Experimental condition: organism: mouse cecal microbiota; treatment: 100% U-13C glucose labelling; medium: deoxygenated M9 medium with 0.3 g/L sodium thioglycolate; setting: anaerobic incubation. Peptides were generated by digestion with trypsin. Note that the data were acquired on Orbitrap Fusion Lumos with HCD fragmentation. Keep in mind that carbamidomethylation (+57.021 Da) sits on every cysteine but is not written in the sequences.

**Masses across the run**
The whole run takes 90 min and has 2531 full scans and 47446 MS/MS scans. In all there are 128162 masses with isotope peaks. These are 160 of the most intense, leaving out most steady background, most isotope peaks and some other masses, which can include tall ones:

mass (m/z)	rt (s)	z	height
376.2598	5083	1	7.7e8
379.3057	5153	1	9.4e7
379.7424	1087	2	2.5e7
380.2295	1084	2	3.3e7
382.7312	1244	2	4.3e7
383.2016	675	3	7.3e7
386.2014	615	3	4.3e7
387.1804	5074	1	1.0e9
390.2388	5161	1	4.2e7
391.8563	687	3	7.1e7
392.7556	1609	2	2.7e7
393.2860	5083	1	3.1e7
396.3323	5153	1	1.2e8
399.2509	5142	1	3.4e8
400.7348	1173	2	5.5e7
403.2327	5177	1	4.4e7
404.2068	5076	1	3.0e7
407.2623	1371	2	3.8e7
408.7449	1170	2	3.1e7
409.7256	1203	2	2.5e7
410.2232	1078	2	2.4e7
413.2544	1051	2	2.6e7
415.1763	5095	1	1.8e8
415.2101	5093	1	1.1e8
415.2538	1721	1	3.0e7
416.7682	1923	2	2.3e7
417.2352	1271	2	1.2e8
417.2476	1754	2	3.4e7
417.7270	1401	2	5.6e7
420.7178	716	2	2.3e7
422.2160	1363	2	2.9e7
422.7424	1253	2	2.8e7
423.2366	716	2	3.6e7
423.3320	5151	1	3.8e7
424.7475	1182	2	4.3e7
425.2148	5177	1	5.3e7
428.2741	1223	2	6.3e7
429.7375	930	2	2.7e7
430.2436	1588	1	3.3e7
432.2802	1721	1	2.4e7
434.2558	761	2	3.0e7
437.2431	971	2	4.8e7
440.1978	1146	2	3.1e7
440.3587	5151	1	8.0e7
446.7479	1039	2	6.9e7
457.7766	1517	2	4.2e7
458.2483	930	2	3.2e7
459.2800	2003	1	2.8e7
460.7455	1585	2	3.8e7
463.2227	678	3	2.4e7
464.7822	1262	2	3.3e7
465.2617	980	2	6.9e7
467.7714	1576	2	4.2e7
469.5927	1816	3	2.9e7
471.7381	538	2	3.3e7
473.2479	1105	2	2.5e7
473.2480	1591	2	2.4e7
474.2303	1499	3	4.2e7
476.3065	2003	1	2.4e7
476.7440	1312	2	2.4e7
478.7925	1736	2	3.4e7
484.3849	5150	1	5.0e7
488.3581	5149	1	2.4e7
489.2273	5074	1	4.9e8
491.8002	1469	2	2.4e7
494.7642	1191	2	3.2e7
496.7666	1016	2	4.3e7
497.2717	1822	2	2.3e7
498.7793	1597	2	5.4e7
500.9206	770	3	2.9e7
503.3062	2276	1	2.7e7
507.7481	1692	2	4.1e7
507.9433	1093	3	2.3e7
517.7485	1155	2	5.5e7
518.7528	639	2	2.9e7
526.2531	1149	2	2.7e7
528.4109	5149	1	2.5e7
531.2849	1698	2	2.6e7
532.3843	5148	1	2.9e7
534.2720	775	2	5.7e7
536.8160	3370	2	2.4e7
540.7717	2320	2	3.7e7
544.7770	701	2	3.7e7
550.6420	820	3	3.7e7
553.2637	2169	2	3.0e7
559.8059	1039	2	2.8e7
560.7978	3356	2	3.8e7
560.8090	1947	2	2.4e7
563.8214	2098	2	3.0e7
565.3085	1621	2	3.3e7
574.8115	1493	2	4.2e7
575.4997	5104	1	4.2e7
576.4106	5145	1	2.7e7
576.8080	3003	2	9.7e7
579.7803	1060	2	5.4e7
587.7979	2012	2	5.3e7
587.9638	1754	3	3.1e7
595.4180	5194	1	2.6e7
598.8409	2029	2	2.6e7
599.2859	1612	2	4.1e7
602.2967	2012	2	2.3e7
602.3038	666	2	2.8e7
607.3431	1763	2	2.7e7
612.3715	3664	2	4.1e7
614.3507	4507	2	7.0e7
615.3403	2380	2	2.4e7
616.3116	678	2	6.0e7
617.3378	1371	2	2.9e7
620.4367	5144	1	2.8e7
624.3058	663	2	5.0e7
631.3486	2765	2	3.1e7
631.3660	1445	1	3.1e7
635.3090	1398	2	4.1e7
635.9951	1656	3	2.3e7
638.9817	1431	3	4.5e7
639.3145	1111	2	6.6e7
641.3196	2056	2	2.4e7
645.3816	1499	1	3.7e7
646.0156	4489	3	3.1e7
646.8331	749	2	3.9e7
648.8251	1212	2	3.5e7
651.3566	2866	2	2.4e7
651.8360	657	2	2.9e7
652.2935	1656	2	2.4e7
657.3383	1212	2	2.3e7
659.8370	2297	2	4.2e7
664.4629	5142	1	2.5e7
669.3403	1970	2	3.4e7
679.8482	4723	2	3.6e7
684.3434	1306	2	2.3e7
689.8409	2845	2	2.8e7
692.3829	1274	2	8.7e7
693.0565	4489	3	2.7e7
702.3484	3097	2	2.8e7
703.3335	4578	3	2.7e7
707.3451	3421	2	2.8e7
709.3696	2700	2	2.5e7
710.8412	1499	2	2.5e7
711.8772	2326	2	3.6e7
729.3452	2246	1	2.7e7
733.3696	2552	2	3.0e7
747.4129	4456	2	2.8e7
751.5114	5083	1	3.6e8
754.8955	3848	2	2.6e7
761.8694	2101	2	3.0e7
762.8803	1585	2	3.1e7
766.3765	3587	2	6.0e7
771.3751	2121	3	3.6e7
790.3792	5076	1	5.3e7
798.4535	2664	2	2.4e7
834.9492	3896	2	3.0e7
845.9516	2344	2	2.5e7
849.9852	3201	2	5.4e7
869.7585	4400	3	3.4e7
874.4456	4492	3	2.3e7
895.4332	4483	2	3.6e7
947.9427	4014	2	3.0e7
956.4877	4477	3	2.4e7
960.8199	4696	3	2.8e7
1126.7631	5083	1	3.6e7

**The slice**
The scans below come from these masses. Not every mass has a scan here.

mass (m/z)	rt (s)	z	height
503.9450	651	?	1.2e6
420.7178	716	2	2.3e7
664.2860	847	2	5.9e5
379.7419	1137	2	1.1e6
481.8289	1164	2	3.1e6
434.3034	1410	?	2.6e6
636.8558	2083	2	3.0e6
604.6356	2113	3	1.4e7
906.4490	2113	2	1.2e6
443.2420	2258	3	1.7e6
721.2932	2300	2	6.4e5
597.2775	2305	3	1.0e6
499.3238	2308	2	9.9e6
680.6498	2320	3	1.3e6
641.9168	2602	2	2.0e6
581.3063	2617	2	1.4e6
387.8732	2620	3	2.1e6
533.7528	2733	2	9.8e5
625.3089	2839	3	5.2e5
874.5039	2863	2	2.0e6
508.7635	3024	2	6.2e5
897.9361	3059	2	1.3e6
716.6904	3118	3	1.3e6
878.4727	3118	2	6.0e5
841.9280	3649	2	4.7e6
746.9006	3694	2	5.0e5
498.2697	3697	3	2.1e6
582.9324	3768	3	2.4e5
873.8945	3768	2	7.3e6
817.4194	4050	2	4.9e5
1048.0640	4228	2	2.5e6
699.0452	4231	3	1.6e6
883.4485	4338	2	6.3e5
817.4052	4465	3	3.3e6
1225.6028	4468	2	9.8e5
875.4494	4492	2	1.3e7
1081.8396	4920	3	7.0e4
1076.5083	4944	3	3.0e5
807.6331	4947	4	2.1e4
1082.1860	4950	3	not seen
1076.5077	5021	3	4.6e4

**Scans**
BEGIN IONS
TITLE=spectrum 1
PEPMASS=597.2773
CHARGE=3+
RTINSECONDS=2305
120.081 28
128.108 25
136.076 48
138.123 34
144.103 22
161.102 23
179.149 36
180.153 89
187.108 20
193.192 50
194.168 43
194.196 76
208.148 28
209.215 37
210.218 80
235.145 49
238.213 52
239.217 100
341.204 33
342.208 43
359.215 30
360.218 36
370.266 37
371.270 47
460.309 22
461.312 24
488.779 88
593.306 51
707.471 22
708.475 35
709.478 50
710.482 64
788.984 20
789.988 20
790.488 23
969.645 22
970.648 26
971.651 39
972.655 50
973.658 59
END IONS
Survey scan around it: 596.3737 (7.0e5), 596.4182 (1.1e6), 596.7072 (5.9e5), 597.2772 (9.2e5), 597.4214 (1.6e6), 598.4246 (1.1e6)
Labelled peaks:
593.31 → y(5)
235.15 → a(2)
120.08 → F immonium
136.08 → Y immonium
Proposed sequence: VYWEDGAQFTPPHDK - about even

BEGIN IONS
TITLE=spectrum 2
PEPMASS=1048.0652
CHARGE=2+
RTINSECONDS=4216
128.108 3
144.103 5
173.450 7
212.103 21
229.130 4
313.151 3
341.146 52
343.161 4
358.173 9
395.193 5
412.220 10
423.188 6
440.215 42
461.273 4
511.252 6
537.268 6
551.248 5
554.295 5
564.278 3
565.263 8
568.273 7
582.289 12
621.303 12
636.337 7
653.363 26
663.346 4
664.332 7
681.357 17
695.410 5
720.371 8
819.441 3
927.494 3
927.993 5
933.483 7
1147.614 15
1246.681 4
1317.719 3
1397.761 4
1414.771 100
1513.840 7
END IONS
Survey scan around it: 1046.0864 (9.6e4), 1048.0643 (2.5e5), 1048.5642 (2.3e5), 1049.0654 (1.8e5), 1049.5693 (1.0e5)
Labelled peaks:
461.27 → y(5)
621.30 → y(6)
720.37 → y(7)
819.44 → y(8)
933.48 → y(9)
1147.61 → y(11)
1246.68 → y(12)
1317.72 → y(13)
1414.77 → y(14)
1513.84 → y(15)
927.49 → y(18)++
582.29 → b(6)
681.36 → b(7)
564.28 → b(6)-H2O
565.26 → b(6)-NH3
663.35 → b(7)-H2O
664.33 → b(7)-NH3
554.30 → a(6)
653.36 → a(7)
212.10 → internal PN
341.15 → internal PNE
343.16 → internal NEV
440.22 → internal PNEV
537.27 → internal PNEVP
927.99 → y(18)++ 13C
Proposed sequence: AGLPNEVPAVTLNVVCGSGLK - almost certain

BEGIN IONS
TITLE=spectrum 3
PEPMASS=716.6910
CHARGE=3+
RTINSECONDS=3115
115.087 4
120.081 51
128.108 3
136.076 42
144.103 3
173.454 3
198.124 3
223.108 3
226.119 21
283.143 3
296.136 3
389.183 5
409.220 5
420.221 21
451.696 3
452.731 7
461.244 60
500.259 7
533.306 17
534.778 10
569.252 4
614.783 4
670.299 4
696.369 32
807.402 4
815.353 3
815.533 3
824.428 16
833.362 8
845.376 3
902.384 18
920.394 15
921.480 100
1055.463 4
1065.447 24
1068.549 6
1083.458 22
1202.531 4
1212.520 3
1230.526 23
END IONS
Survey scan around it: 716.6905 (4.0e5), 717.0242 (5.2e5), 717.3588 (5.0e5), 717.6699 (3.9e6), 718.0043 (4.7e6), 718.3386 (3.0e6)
Labelled peaks:
500.26 → y(4)
845.38 → y(7)
614.78 → y(11)++
136.08 → Y immonium
Proposed sequence: ATLTGLISYPANTESEPNNR - about even

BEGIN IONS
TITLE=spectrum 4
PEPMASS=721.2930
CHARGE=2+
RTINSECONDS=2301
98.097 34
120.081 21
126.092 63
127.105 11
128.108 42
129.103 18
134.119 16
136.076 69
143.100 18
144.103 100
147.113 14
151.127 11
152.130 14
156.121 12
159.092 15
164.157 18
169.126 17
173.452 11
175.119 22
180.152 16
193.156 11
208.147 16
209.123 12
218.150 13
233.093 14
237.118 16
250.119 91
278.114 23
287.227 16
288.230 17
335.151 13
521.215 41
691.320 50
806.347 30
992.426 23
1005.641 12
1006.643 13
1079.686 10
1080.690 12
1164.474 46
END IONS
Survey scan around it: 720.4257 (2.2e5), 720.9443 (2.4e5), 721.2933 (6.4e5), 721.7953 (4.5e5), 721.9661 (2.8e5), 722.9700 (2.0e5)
Labelled peaks:
175.12 → y(1)
335.15 → y(2)
521.22 → y(4)
691.32 → y(6)
806.35 → y(7)
992.43 → y(8)
1164.47 → y(10)
278.11 → b(2)
250.12 → a(2)
136.08 → Y immonium
159.09 → W immonium
Proposed sequence: NYGDWDGIGECR - almost certain

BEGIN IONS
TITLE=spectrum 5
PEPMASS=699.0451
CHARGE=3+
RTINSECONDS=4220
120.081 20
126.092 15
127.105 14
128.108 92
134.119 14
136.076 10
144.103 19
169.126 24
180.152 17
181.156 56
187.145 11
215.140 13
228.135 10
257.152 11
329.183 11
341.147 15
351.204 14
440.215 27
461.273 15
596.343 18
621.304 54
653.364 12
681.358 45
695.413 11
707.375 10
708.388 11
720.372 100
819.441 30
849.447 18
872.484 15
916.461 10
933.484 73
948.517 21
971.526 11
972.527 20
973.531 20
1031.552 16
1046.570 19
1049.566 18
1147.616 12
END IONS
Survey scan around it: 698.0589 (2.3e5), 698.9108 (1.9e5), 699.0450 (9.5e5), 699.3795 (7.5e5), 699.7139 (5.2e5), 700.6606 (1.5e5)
Same neutral mass as scan 2, in a different charge state and at about the same time. Recurring here: scan 2's b(7), y(5), y(6), y(7), y(8), y(9) and y(11).
Labelled peaks:
461.27 → y(5)
621.30 → y(6)
720.37 → y(7)
819.44 → y(8)
933.48 → y(9)
1046.57 → y(10)
1147.62 → y(11)
681.36 → b(7)
849.45 → b(9)
948.52 → b(10)
1049.57 → b(11)
916.46 → y(9)-NH3
1031.55 → b(11)-H2O
653.36 → a(7)
187.15 → internal TL-CO
215.14 → internal TL
228.14 → internal LN
329.18 → internal TLN
341.15 → internal PNE
440.22 → internal PNEV
596.34 → internal PAVTLN
Proposed sequence: AGLPNEVPAVTLNVVCGSGLK - highly likely

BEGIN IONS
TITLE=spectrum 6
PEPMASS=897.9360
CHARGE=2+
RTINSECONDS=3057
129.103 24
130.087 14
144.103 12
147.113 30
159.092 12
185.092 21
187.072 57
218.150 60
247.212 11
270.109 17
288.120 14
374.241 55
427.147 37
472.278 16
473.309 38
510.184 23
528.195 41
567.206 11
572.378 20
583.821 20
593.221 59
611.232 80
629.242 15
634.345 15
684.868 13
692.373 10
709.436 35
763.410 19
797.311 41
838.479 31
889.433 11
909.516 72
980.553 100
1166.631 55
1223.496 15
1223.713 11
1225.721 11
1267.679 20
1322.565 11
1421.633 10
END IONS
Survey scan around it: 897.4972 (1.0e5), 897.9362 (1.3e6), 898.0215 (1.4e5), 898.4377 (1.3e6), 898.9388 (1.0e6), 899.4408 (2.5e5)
Labelled peaks:
147.11 → y(1)
218.15 → y(2)
374.24 → y(4)
473.31 → y(5)
572.38 → y(6)
709.44 → y(7)
838.48 → y(8)
909.52 → y(9)
980.55 → y(10)
1166.63 → y(11)
583.82 → y(11)++
1267.68 → y(12)
634.35 → y(12)++
684.87 → y(13)++
427.15 → b(4)
528.20 → b(5)
629.24 → b(6)
1223.50 → b(11)
1322.57 → b(12)
1421.63 → b(13)
129.10 → y(1)-H2O
130.09 → y(1)-NH3
510.18 → b(5)-H2O
611.23 → b(6)-H2O
797.31 → b(7)-H2O
270.11 → a(3)
187.07 → internal EG
288.12 → internal GET
159.09 → W immonium
Proposed sequence: [Gln->pyro-Glu]-QEGETTWAAEHVVGVAK - almost certain

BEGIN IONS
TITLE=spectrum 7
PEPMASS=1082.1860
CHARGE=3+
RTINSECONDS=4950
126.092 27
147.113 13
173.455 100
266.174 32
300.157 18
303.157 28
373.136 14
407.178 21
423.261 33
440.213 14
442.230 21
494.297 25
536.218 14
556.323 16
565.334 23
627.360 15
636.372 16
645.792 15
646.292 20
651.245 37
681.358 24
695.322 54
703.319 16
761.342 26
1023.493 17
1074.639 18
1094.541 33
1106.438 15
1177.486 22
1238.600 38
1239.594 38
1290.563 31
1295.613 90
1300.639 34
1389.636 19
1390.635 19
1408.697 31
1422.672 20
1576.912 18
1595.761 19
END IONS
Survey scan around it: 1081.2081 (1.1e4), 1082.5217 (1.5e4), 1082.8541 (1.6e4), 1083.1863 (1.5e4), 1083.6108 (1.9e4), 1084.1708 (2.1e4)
Labelled peaks:
147.11 → y(1)
423.26 → y(3)
494.30 → y(4)
565.33 → y(5)
636.37 → y(6)
1023.49 → y(9)
1094.54 → y(10)
1238.60 → y(12)
1295.61 → y(13)
1408.70 → y(14)
407.18 → b(3)
536.22 → b(4)
651.25 → b(5)
1106.44 → b(9)
1177.49 → b(10)
1290.56 → b(11)
1389.64 → b(12)
300.16 → internal IGE
373.14 → internal QED
1239.59 → y(12) 13C
1390.64 → b(12) 13C
Proposed sequence: MFQEDPQTEAIVM[Oxidation]IGEIGGSAEEEAAAYIK selected as M+1 - highly likely

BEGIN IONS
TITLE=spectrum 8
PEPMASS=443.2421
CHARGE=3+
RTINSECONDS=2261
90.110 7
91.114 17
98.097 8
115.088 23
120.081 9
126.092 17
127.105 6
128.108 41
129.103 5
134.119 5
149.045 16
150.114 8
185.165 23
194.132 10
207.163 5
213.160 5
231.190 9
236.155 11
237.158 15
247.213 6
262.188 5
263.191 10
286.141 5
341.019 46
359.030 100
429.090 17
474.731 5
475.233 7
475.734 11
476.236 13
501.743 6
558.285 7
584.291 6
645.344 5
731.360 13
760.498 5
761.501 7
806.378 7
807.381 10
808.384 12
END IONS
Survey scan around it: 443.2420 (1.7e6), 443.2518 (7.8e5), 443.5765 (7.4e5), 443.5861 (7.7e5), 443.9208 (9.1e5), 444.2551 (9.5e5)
Labelled peaks:
584.29 → y(5)
731.36 → y(6)
501.74 → y(9)++
558.29 → y(10)++
213.16 → b(2)
185.17 → a(2)
120.08 → F immonium
Proposed sequence: VILDGVFNHTGR - highly likely

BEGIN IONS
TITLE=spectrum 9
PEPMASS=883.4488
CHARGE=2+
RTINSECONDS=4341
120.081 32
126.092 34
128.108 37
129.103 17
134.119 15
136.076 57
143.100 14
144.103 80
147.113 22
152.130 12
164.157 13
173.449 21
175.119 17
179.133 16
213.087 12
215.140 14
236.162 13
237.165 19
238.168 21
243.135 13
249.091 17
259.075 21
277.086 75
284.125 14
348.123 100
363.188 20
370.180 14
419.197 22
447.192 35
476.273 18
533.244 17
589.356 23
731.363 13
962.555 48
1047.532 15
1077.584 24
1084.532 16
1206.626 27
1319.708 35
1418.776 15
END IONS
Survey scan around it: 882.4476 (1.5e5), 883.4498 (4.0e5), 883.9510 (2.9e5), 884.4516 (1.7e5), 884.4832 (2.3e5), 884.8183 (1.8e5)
Labelled peaks:
147.11 → y(1)
363.19 → y(3)
476.27 → y(4)
589.36 → y(5)
962.56 → y(8)
1077.58 → y(9)
1206.63 → y(10)
1319.71 → y(11)
1418.78 → y(12)
277.09 → b(2)
348.12 → b(3)
447.19 → b(4)
129.10 → y(1)-H2O
213.09 → b(2)-CH4SO
259.08 → b(2)-H2O
284.13 → b(3)-CH4SO
249.09 → a(2)
419.20 → a(4)
215.14 → internal IT
243.14 → internal LE
136.08 → Y immonium
Proposed sequence: M[Oxidation]EAVLEDPYILITDK - almost certain

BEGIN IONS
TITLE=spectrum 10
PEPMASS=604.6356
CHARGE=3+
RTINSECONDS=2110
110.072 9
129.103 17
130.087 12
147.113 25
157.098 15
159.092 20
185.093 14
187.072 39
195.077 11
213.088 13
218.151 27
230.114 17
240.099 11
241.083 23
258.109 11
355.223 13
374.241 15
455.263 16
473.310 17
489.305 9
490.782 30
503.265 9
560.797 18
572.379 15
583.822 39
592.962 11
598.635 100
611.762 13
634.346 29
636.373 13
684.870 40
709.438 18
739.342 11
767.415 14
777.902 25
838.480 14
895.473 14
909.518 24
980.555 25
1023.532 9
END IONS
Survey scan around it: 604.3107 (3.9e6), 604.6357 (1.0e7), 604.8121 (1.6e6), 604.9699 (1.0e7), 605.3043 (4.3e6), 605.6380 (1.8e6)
Relative to scan 6, this peptide measures about 17.03 Da heavier. Shared peaks include scan 6's y(6), y(7), y(8), y(9), y(10), y(11)++, y(12)++ and y(13)++.
Labelled peaks:
147.11 → y(1)
218.15 → y(2)
374.24 → y(4)
473.31 → y(5)
572.38 → y(6)
709.44 → y(7)
355.22 → y(7)++
838.48 → y(8)
909.52 → y(9)
455.26 → y(9)++
980.56 → y(10)
490.78 → y(10)++
583.82 → y(11)++
634.35 → y(12)++
684.87 → y(13)++
777.90 → y(15)++
258.11 → b(2)
129.10 → y(1)-H2O
130.09 → y(1)-NH3
240.10 → b(2)-H2O
241.08 → b(2)-NH3
611.76 → b(11)-H2O++
739.34 → b(14)-H2O++
230.11 → a(2)
598.64 → parent-H2O+++
157.10 → internal VG
187.07 → internal EG
110.07 → H immonium
159.09 → W immonium
Proposed sequence: QEGETTWAAEHVVGVAK - almost certain

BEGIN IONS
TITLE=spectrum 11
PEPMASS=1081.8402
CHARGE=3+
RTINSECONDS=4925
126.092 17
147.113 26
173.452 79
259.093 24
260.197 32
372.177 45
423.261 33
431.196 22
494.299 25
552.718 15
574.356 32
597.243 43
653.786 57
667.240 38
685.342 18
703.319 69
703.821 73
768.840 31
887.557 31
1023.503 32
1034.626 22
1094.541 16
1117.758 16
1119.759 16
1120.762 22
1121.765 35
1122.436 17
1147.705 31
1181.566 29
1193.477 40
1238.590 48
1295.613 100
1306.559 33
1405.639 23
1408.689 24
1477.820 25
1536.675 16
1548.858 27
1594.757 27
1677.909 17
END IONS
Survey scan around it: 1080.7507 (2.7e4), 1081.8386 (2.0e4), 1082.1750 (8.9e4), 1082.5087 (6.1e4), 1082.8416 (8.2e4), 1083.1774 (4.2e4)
Labelled peaks:
147.11 → y(1)
260.20 → y(2)
423.26 → y(3)
494.30 → y(4)
1023.50 → y(9)
1094.54 → y(10)
1181.57 → y(11)
1238.59 → y(12)
1295.61 → y(13)
1408.69 → y(14)
1594.76 → y(16)
667.24 → b(5)
1122.44 → b(9)
1193.48 → b(10)
1306.56 → b(11)
1405.64 → b(12)
1536.68 → b(13)
259.09 → internal EE
431.20 → internal MIGE
Proposed sequence: M[Oxidation]FQEDPQTEAIVMIGEIGGSAEEEAAAYIK - almost certain

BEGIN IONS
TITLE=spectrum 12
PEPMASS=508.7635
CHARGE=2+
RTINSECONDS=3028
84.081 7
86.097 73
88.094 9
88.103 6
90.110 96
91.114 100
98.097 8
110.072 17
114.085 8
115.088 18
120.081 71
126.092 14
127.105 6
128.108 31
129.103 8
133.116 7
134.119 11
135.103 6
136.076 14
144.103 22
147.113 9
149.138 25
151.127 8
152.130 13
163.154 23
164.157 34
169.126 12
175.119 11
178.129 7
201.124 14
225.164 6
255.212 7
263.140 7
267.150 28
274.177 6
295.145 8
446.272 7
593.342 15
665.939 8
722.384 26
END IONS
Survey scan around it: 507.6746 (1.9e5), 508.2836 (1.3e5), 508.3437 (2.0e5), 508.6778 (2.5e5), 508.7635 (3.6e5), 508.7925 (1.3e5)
Labelled peaks:
175.12 → y(1)
446.27 → y(4)
593.34 → y(5)
722.38 → y(6)
295.15 → b(2)
267.15 → a(2)
120.08 → F immonium
Proposed sequence: FFEFATVR - almost certain

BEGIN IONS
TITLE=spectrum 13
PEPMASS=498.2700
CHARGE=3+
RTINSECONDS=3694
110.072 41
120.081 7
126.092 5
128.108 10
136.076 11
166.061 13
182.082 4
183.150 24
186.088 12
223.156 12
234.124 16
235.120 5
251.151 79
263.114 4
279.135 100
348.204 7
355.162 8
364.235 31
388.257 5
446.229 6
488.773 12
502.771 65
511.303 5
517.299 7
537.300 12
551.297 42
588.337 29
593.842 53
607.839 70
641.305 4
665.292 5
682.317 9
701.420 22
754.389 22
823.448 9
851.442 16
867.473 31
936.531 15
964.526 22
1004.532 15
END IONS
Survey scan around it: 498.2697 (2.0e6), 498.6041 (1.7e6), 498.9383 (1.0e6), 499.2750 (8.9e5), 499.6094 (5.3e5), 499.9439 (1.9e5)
Labelled peaks:
182.08 → y(1)
279.14 → y(2)
251.15 → b(2)
364.24 → b(3)
511.30 → b(4)
754.39 → b(6)
867.47 → b(7)
1004.53 → b(8)
502.77 → b(8)++
551.30 → b(9)++
607.84 → b(10)++
223.16 → a(2)
235.12 → internal HP
348.20 → internal IHP
110.07 → H immonium
120.08 → F immonium
136.08 → Y immonium
Proposed sequence: LHLFENIHPIPY - almost certain

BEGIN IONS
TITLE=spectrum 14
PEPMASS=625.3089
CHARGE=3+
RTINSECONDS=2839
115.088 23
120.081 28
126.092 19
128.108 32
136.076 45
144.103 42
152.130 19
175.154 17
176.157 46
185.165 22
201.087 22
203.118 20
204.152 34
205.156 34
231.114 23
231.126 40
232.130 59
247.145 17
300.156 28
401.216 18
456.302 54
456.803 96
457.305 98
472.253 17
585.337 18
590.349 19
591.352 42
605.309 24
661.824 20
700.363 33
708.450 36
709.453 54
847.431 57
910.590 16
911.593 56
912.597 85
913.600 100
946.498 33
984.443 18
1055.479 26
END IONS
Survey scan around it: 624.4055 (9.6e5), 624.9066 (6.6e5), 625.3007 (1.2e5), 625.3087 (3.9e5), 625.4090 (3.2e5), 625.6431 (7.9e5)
Labelled peaks:
984.44 → y(8)
1055.48 → y(9)
661.82 → y(12)++
605.31 → b(5)-H2O
120.08 → F immonium
136.08 → Y immonium
Proposed sequence: QFYIAPVATSDSHFYK - about even

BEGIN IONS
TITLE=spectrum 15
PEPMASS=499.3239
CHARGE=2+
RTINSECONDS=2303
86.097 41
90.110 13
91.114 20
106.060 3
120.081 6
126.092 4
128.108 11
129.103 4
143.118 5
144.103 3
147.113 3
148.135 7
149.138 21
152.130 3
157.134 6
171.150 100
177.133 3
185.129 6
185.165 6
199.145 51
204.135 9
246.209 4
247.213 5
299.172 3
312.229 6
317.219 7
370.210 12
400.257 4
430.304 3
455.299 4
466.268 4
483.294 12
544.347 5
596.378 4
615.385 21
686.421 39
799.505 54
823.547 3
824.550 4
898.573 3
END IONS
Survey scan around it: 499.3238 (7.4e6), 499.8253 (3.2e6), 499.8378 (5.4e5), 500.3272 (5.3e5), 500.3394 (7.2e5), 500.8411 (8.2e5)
Labelled peaks:
147.11 → y(1)
204.14 → y(2)
317.22 → y(3)
430.30 → y(4)
544.35 → y(5)
615.39 → y(6)
686.42 → y(7)
799.51 → y(8)
400.26 → y(8)++
898.57 → y(9)
199.15 → b(2)
312.23 → b(3)
129.10 → y(1)-H2O
171.15 → a(2)
157.13 → internal IA-CO
185.13 → internal IA
299.17 → internal ANL
370.21 → internal IAAN
86.10 → L/I immonium
Proposed sequence: VVIAANLIGK - almost certain

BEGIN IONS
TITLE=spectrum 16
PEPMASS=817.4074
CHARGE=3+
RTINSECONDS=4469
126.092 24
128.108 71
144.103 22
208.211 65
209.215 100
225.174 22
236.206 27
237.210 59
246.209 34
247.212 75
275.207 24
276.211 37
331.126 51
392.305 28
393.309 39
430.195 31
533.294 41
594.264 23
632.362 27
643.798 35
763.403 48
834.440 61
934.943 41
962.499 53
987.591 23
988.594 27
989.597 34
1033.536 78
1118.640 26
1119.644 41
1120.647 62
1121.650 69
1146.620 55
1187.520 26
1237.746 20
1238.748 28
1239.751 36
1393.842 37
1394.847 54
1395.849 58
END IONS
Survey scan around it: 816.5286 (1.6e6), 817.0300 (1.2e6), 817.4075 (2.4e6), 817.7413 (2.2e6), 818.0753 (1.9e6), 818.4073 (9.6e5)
Labelled peaks:
533.29 → y(5)
632.36 → y(6)
763.40 → y(7)
834.44 → y(8)
962.50 → y(9)
1033.54 → y(10)
1146.62 → y(11)
331.13 → b(3)
430.20 → b(4)
1187.52 → b(13)-H2O
Proposed sequence: TNDVAGDGTTTATVLAQAMVSEGIK - highly likely

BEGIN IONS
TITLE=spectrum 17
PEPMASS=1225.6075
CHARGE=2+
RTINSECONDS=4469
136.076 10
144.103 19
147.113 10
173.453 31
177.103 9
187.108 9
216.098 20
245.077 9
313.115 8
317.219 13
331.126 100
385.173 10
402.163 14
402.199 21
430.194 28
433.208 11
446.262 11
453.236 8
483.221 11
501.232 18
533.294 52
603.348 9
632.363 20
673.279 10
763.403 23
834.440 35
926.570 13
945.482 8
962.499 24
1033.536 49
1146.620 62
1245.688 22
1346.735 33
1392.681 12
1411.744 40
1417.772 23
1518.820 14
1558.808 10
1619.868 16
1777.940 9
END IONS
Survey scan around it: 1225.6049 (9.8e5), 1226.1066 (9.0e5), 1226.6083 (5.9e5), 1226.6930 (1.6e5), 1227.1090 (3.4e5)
The same neutral mass as scan 16, in a different charge state and at about the same time. Recurring here: scan 16's b(4), y(5), y(6), y(7), y(8), y(9), y(10) and y(11).
Labelled peaks:
147.11 → y(1)
317.22 → y(3)
446.26 → y(4)
533.29 → y(5)
632.36 → y(6)
763.40 → y(7)
834.44 → y(8)
962.50 → y(9)
1033.54 → y(10)
1146.62 → y(11)
1245.69 → y(12)
1346.74 → y(13)
1417.77 → y(14)
1518.82 → y(15)
1619.87 → y(16)
1777.94 → y(18)
216.10 → b(2)
331.13 → b(3)
430.19 → b(4)
501.23 → b(5)
673.28 → b(7)
313.12 → b(3)-H2O
483.22 → b(5)-H2O
402.20 → a(4)
187.11 → internal VS
Proposed sequence: TNDVAGDGTTTATVLAQAMVSEGIK - almost certain

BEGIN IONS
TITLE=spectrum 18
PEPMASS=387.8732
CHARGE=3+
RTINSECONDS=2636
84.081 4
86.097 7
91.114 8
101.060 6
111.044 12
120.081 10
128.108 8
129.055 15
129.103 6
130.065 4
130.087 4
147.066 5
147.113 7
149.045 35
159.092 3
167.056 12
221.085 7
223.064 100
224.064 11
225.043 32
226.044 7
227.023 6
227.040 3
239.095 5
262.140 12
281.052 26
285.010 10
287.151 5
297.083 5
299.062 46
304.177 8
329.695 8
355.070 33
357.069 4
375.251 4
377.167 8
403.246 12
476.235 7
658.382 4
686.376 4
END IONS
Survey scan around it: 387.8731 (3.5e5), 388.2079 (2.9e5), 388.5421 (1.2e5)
Labelled peaks:
147.11 → y(1)
262.14 → y(2)
377.17 → y(3)
476.24 → y(4)
304.18 → b(2)
403.25 → b(3)
686.38 → b(5)
129.10 → y(1)-H2O
130.09 → y(1)-NH3
287.15 → b(2)-NH3
375.25 → a(3)
658.38 → a(5)
84.08 → K-NH3 immonium
120.08 → F immonium
159.09 → W immonium
Proposed sequence: FRVPWVDDK - almost certain

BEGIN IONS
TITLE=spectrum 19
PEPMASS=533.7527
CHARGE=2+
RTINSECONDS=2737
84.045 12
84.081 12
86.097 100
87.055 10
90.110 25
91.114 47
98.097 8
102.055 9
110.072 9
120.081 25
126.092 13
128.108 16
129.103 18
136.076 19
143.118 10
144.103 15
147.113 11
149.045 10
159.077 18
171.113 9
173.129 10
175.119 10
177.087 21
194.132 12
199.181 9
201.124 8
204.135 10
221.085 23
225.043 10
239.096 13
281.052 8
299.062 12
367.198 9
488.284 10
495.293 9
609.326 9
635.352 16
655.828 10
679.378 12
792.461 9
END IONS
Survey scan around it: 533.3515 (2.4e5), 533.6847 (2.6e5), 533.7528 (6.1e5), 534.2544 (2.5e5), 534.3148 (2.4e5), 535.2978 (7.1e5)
Labelled peaks:
175.12 → y(1)
488.28 → y(4)
635.35 → y(5)
159.08 → a(2)
87.06 → N immonium
120.08 → F immonium
Proposed sequence: DANMFDVVR - highly likely

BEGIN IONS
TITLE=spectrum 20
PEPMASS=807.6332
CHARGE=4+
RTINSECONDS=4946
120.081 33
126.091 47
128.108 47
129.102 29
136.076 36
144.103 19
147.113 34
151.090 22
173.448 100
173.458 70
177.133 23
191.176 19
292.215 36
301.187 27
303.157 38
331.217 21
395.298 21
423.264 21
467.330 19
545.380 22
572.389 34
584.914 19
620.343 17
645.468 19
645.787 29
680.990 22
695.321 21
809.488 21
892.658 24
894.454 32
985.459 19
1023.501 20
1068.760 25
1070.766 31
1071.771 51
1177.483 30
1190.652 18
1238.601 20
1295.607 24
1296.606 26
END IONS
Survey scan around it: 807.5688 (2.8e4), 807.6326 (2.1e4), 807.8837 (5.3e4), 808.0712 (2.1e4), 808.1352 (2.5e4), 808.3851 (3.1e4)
Compared with scan 11, this peptide measures about 16.00 Da lighter. Recurring here: that scan's y(1), y(3), y(9), y(12) and y(13). Shifted by that mass: scan 11's b(10) to 1177.48.
Labelled peaks:
147.11 → y(1)
423.26 → y(3)
894.45 → y(8)
1023.50 → y(9)
1238.60 → y(12)
1295.61 → y(13)
1177.48 → b(10)
129.10 → y(1)-H2O
120.08 → F immonium
136.08 → Y immonium
1296.61 → y(13) 13C
Proposed sequence: MFQEDPQTEAIVMIGEIGGSAEEEAAAYIK - about even

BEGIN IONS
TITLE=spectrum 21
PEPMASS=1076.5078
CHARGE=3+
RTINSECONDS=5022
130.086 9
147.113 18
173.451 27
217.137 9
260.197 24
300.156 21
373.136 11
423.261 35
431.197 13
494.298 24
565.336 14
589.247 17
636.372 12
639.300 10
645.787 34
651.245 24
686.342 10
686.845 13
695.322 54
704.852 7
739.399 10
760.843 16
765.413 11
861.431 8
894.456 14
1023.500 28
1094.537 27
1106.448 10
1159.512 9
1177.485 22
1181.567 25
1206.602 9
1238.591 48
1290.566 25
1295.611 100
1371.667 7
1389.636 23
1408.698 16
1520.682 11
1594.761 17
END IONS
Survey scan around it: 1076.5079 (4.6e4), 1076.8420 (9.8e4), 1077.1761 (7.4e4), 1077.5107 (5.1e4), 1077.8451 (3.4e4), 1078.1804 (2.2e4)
Relative to scan 11, the neutral mass is about 16.00 Da lighter. The peaks in common include that scan's y(4), y(9), y(10), y(11), y(12), y(13), y(14) and y(16). Moved by the same mass: that scan's b(5) to 651.25, b(9) to 1106.45, b(10) to 1177.49, b(11) to 1290.57, b(12) to 1389.64.
Labelled peaks:
147.11 → y(1)
260.20 → y(2)
423.26 → y(3)
494.30 → y(4)
565.34 → y(5)
636.37 → y(6)
765.41 → y(7)
894.46 → y(8)
1023.50 → y(9)
1094.54 → y(10)
1181.57 → y(11)
1238.59 → y(12)
1295.61 → y(13)
1408.70 → y(14)
704.85 → y(14)++
1594.76 → y(16)
651.25 → b(5)
1106.45 → b(9)
1177.49 → b(10)
1290.57 → b(11)
1389.64 → b(12)
1520.68 → b(13)
130.09 → y(1)-NH3
639.30 → y(13)-H2O++
300.16 → internal IGE
373.14 → internal QED
431.20 → internal MIGE
Proposed sequence: MFQEDPQTEAIVMIGEIGGSAEEEAAAYIK - almost certain

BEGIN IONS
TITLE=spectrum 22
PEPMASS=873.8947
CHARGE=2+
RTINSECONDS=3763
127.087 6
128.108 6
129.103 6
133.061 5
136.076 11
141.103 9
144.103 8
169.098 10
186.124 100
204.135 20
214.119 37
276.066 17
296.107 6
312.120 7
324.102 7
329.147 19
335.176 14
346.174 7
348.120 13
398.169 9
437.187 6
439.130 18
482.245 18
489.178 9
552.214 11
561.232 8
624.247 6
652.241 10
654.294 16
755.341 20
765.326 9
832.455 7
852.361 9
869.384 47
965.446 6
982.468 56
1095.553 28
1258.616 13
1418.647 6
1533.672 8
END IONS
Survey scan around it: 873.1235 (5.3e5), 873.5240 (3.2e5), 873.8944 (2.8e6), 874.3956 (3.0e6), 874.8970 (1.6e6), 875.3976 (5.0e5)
Labelled peaks:
204.14 → y(2)
335.18 → y(3)
482.25 → y(4)
654.29 → y(6)
755.34 → y(7)
869.38 → y(8)
982.47 → y(9)
1095.55 → y(10)
1258.62 → y(11)
1418.65 → y(12)
1533.67 → y(13)
214.12 → b(2)
329.15 → b(3)
489.18 → b(4)
652.24 → b(5)
765.33 → b(6)
129.10 → y(1)-H2O
852.36 → y(8)-NH3
965.45 → y(9)-NH3
312.12 → b(3)-NH3
186.12 → a(2)
624.25 → a(5)
276.07 → internal DC
296.11 → internal CY-CO
324.10 → internal CY
437.19 → internal CYI
439.13 → internal DCY
552.21 → internal DCYI
136.08 → Y immonium
Proposed sequence: NVDCYIINTGDFMGK - almost certain

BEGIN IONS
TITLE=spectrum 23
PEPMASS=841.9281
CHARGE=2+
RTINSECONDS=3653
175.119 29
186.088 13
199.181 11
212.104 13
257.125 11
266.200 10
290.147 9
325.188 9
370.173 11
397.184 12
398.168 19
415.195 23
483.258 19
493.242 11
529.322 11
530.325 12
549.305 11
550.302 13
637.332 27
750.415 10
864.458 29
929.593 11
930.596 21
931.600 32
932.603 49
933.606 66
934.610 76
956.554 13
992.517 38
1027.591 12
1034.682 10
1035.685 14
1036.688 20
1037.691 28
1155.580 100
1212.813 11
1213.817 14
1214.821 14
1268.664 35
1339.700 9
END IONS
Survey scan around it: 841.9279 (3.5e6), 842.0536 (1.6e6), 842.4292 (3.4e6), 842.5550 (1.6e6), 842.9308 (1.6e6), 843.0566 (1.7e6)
Labelled peaks:
175.12 → y(1)
290.15 → y(2)
550.30 → y(4)
637.33 → y(5)
750.42 → y(6)
864.46 → y(7)
992.52 → y(8)
1155.58 → y(9)
1268.66 → y(10)
1339.70 → y(11)
415.20 → b(5)
212.10 → b(3)-H2O
397.18 → b(5)-H2O
398.17 → b(5)-NH3
186.09 → internal AN
257.13 → internal ANA
Proposed sequence: GTANAIYQNISFIDR - almost certain

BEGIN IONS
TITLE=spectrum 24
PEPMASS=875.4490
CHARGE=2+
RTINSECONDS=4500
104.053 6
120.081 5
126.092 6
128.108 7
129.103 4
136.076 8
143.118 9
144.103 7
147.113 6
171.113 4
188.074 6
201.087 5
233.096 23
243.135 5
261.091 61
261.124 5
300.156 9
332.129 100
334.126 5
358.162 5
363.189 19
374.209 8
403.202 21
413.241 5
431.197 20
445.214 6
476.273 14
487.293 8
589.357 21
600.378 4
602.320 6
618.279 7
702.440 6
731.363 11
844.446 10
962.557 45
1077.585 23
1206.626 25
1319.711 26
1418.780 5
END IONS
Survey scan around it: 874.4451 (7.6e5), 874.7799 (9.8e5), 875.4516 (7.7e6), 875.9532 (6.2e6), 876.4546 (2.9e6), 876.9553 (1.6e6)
Against scan 9, the neutral mass is about 16.00 Da lighter. The peaks in common include scan 9's y(3), y(4), y(5), y(8), y(9), y(10), y(11) and y(12). Shifted by that mass: scan 9's b(2) to 261.09, b(3) to 332.13, b(4) to 431.20.
Labelled peaks:
147.11 → y(1)
363.19 → y(3)
476.27 → y(4)
589.36 → y(5)
702.44 → y(6)
962.56 → y(8)
1077.59 → y(9)
1206.63 → y(10)
1319.71 → y(11)
1418.78 → y(12)
261.09 → b(2)
332.13 → b(3)
431.20 → b(4)
129.10 → y(1)-H2O
233.10 → a(2)
403.20 → a(4)
143.12 → internal AV-CO
171.11 → internal AV
201.09 → internal EA
243.14 → internal LE
261.12 → internal PY
300.16 → internal EAV
358.16 → internal LED
374.21 → internal PYI
413.24 → internal EAVL
487.29 → internal PYIL
600.38 → internal PYILI
104.05 → M immonium
136.08 → Y immonium
Proposed sequence: MEAVLEDPYILITDK - almost certain

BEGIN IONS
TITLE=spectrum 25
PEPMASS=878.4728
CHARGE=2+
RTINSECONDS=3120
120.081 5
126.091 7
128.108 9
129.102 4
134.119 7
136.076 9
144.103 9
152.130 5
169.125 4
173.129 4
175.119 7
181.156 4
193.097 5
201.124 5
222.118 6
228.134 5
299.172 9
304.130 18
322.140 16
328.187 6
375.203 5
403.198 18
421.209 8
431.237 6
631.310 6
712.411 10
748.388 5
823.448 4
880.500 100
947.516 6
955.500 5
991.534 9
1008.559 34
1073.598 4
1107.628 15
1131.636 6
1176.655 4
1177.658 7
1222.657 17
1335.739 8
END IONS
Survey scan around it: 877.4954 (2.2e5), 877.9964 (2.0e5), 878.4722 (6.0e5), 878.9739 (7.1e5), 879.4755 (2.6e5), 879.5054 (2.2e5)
Labelled peaks:
175.12 → y(1)
431.24 → y(4)
712.41 → y(7)
880.50 → y(9)
1008.56 → y(10)
1107.63 → y(11)
1222.66 → y(12)
1335.74 → y(13)
322.14 → b(3)
421.21 → b(4)
748.39 → b(7)
991.53 → y(10)-NH3
304.13 → b(3)-H2O
403.20 → b(4)-H2O
631.31 → b(6)-H2O
193.10 → a(2)
173.13 → internal TV-CO
201.12 → internal TV
228.13 → internal VQ
299.17 → internal LAN
328.19 → internal VLD
136.08 → Y immonium
Proposed sequence: GYTVLDVQPAPALANAR - almost certain

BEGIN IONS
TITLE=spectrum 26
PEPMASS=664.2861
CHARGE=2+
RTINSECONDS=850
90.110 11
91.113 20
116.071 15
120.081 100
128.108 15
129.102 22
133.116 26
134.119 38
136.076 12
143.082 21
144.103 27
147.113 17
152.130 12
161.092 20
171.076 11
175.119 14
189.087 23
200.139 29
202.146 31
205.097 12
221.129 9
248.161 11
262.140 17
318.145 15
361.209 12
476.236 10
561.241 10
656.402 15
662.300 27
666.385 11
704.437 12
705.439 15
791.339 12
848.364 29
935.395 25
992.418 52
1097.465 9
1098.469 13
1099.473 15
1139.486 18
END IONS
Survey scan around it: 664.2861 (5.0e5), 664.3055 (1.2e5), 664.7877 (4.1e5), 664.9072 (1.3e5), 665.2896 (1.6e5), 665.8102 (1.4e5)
Labelled peaks:
147.11 → y(1)
262.14 → y(2)
361.21 → y(3)
476.24 → y(4)
662.30 → y(6)
791.34 → y(7)
848.36 → y(8)
935.40 → y(9)
992.42 → y(10)
1139.49 → y(11)
189.09 → b(2)
129.10 → y(1)-H2O
561.24 → y(11)-H2O++
171.08 → b(2)-H2O
318.15 → b(3)-H2O
161.09 → a(2)
205.10 → internal FG
120.08 → F immonium
Proposed sequence: STFGSGEGEDVDK - almost certain

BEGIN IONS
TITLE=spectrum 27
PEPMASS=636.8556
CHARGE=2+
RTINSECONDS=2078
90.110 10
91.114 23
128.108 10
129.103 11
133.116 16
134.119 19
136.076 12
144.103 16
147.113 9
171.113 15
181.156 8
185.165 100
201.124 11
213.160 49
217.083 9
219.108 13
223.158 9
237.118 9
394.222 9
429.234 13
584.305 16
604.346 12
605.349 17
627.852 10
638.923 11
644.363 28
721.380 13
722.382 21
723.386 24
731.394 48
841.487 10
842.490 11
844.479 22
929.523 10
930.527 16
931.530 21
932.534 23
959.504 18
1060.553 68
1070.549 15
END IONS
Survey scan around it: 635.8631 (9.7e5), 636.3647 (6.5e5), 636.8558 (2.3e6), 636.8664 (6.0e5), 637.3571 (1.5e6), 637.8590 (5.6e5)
Labelled peaks:
147.11 → y(1)
644.36 → y(6)
731.39 → y(7)
844.48 → y(8)
959.50 → y(9)
1060.55 → y(10)
213.16 → b(2)
429.23 → b(4)
129.10 → y(1)-H2O
185.17 → a(2)
627.85 → parent-H2O++
171.11 → internal GL
201.12 → internal VT
217.08 → internal TD
Proposed sequence: IVTDISPETGLK - almost certain

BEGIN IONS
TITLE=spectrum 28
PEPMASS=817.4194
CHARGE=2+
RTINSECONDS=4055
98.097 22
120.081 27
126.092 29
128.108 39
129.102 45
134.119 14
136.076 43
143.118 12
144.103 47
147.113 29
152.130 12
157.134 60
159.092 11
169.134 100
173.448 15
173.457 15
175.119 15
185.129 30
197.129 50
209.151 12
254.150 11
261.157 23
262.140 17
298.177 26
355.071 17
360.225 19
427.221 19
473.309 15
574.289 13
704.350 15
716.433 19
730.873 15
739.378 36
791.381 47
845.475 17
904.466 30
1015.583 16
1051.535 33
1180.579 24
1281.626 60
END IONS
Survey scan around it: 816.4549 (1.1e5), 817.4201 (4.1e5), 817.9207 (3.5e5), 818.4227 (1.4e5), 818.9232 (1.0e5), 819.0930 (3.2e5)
Labelled peaks:
147.11 → y(1)
262.14 → y(2)
704.35 → y(6)
791.38 → y(7)
904.47 → y(8)
1051.54 → y(9)
1180.58 → y(10)
1281.63 → y(11)
739.38 → y(13)++
254.15 → b(3)
129.10 → a(2)
298.18 → internal PVT
427.22 → internal PVTE
574.29 → internal PVTEF
120.08 → F immonium
Proposed sequence: GVPVTEFLSAEELDK - almost certain

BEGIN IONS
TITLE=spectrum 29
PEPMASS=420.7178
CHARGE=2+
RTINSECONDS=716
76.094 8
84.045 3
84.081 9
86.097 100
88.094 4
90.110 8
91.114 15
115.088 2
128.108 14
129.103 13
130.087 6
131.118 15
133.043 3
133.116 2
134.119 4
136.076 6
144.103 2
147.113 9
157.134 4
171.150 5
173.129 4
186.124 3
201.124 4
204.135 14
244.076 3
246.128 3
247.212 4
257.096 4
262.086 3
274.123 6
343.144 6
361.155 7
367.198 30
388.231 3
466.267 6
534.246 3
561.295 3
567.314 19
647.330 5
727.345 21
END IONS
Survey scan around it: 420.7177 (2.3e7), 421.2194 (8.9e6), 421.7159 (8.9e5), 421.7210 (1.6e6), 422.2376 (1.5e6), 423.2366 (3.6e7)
Labelled peaks:
147.11 → y(1)
204.14 → y(2)
367.20 → y(3)
466.27 → y(4)
567.31 → y(5)
727.35 → y(6)
274.12 → b(2)
129.10 → y(1)-H2O
130.09 → y(1)-NH3
186.12 → y(2)-H2O
246.13 → a(2)
173.13 → internal TV-CO
201.12 → internal TV
244.08 → internal CT-H2O
262.09 → internal CT
343.14 → internal CTV-H2O
361.16 → internal CTV
84.08 → K-NH3 immonium
86.10 → L/I immonium
133.04 → C(cam) immonium
136.08 → Y immonium
Proposed sequence: ICTVYGK - almost certain

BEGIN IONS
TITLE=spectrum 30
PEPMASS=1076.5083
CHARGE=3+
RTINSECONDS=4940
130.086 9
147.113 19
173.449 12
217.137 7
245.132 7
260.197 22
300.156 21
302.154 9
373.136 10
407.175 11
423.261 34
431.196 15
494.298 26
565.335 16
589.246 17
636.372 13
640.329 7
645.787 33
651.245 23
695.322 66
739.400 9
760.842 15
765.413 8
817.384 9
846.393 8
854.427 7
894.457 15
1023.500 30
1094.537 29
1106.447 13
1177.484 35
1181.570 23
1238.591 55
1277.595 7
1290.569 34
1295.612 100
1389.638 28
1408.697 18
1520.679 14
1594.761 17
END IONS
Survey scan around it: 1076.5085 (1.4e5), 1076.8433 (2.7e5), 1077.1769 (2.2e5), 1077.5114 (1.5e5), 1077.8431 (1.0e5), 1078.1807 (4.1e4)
The same precursor as scan 21. Shared peaks include scan 21's y(8), y(9), y(10), y(11), y(12), y(13), y(14) and y(16).
Labelled peaks:
147.11 → y(1)
260.20 → y(2)
423.26 → y(3)
494.30 → y(4)
565.34 → y(5)
636.37 → y(6)
765.41 → y(7)
894.46 → y(8)
1023.50 → y(9)
1094.54 → y(10)
1181.57 → y(11)
1238.59 → y(12)
1295.61 → y(13)
1408.70 → y(14)
1594.76 → y(16)
854.43 → y(17)++
407.18 → b(3)
651.25 → b(5)
1106.45 → b(9)
1177.48 → b(10)
1290.57 → b(11)
1389.64 → b(12)
1520.68 → b(13)
130.09 → y(1)-NH3
1277.60 → y(13)-H2O
217.14 → internal MI-CO
245.13 → internal MI
300.16 → internal IGE
302.15 → internal MIG
373.14 → internal QED
431.20 → internal MIGE
640.33 → internal PQTEAI
Proposed sequence: MFQEDPQTEAIVMIGEIGGSAEEEAAAYIK - almost certain

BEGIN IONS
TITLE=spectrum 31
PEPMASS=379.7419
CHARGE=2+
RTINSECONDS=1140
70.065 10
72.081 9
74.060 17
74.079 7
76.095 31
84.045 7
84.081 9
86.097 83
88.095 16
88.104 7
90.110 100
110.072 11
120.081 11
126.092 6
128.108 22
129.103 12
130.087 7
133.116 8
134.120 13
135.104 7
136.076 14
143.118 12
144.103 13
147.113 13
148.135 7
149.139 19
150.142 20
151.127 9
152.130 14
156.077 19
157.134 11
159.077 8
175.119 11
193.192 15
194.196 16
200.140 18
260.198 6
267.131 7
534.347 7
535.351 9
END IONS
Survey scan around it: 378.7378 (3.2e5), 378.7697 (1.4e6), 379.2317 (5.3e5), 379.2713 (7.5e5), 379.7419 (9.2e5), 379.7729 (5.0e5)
Labelled peaks:
147.11 → y(1)
260.20 → y(2)
159.08 → b(2)
129.10 → y(1)-H2O
130.09 → y(1)-NH3
74.06 → a(1)
72.08 → V immonium
84.08 → K-NH3 immonium
86.10 → L/I immonium
Proposed sequence: TGGLAVLK - about even; TGGIAVLK - about even
The sequence fits with Ile and with Leu.

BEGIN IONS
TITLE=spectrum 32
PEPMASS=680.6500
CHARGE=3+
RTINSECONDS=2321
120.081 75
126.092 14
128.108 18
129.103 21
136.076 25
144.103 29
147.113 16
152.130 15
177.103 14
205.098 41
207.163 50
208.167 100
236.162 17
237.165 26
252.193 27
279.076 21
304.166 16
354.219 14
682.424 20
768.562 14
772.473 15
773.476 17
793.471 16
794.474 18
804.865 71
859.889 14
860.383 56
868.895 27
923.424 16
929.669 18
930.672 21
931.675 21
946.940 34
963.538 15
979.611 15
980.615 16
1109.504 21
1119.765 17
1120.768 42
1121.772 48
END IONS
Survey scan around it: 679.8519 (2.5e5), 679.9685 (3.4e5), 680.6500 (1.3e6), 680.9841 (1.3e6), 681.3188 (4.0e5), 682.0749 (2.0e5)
Labelled peaks:
147.11 → y(1)
923.42 → y(8)
1109.50 → y(9)
804.87 → y(14)++
868.90 → y(15)++
946.94 → y(17)++
205.10 → b(2)
304.17 → b(3)
129.10 → y(1)-H2O
859.89 → y(15)-H2O++
860.38 → y(15)-NH3++
177.10 → a(2)
120.08 → F immonium
136.08 → Y immonium
Proposed sequence: FGVQGAAYHWDANNAYQK - highly likely

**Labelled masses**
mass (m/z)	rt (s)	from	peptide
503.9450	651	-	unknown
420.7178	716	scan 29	ICTVYGK
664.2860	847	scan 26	STFGSGEGEDVDK
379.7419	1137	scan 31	TGGLAVLK (I or L uncertain)
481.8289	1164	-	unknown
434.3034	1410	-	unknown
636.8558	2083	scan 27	IVTDISPETGLK
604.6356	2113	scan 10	QEGETTWAAEHVVGVAK
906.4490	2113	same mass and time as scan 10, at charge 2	QEGETTWAAEHVVGVAK
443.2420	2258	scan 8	VILDGVFNHTGR
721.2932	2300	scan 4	NYGDWDGIGECR
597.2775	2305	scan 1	VYWEDGAQFTPPHDK (uncertain)
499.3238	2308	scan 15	VVIAANLIGK
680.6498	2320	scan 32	FGVQGAAYHWDANNAYQK
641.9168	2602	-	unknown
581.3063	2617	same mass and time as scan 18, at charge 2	FRVPWVDDK
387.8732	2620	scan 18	FRVPWVDDK
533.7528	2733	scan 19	DANMFDVVR
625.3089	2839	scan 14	QFYIAPVATSDSHFYK (uncertain)
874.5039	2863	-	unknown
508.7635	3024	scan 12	FFEFATVR
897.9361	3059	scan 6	[Gln->pyro-Glu]-QEGETTWAAEHVVGVAK
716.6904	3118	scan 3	ATLTGLISYPANTESEPNNR (uncertain)
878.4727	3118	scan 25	GYTVLDVQPAPALANAR
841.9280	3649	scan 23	GTANAIYQNISFIDR
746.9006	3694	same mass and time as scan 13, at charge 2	LHLFENIHPIPY
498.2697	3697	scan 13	LHLFENIHPIPY
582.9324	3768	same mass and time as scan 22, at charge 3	NVDCYIINTGDFMGK
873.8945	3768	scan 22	NVDCYIINTGDFMGK
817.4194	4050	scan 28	GVPVTEFLSAEELDK
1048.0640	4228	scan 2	AGLPNEVPAVTLNVVCGSGLK
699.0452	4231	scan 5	AGLPNEVPAVTLNVVCGSGLK
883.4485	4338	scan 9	M[Oxidation]EAVLEDPYILITDK
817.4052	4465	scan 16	TNDVAGDGTTTATVLAQAMVSEGIK
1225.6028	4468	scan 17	TNDVAGDGTTTATVLAQAMVSEGIK
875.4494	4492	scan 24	MEAVLEDPYILITDK
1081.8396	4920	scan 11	M[Oxidation]FQEDPQTEAIVMIGEIGGSAEEEAAAYIK
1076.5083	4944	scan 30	MFQEDPQTEAIVMIGEIGGSAEEEAAAYIK
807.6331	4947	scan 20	MFQEDPQTEAIVMIGEIGGSAEEEAAAYIK (uncertain)
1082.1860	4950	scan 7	MFQEDPQTEAIVM[Oxidation]IGEIGGSAEEEAAAYIK selected as M+1
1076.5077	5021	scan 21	MFQEDPQTEAIVMIGEIGGSAEEEAAAYIK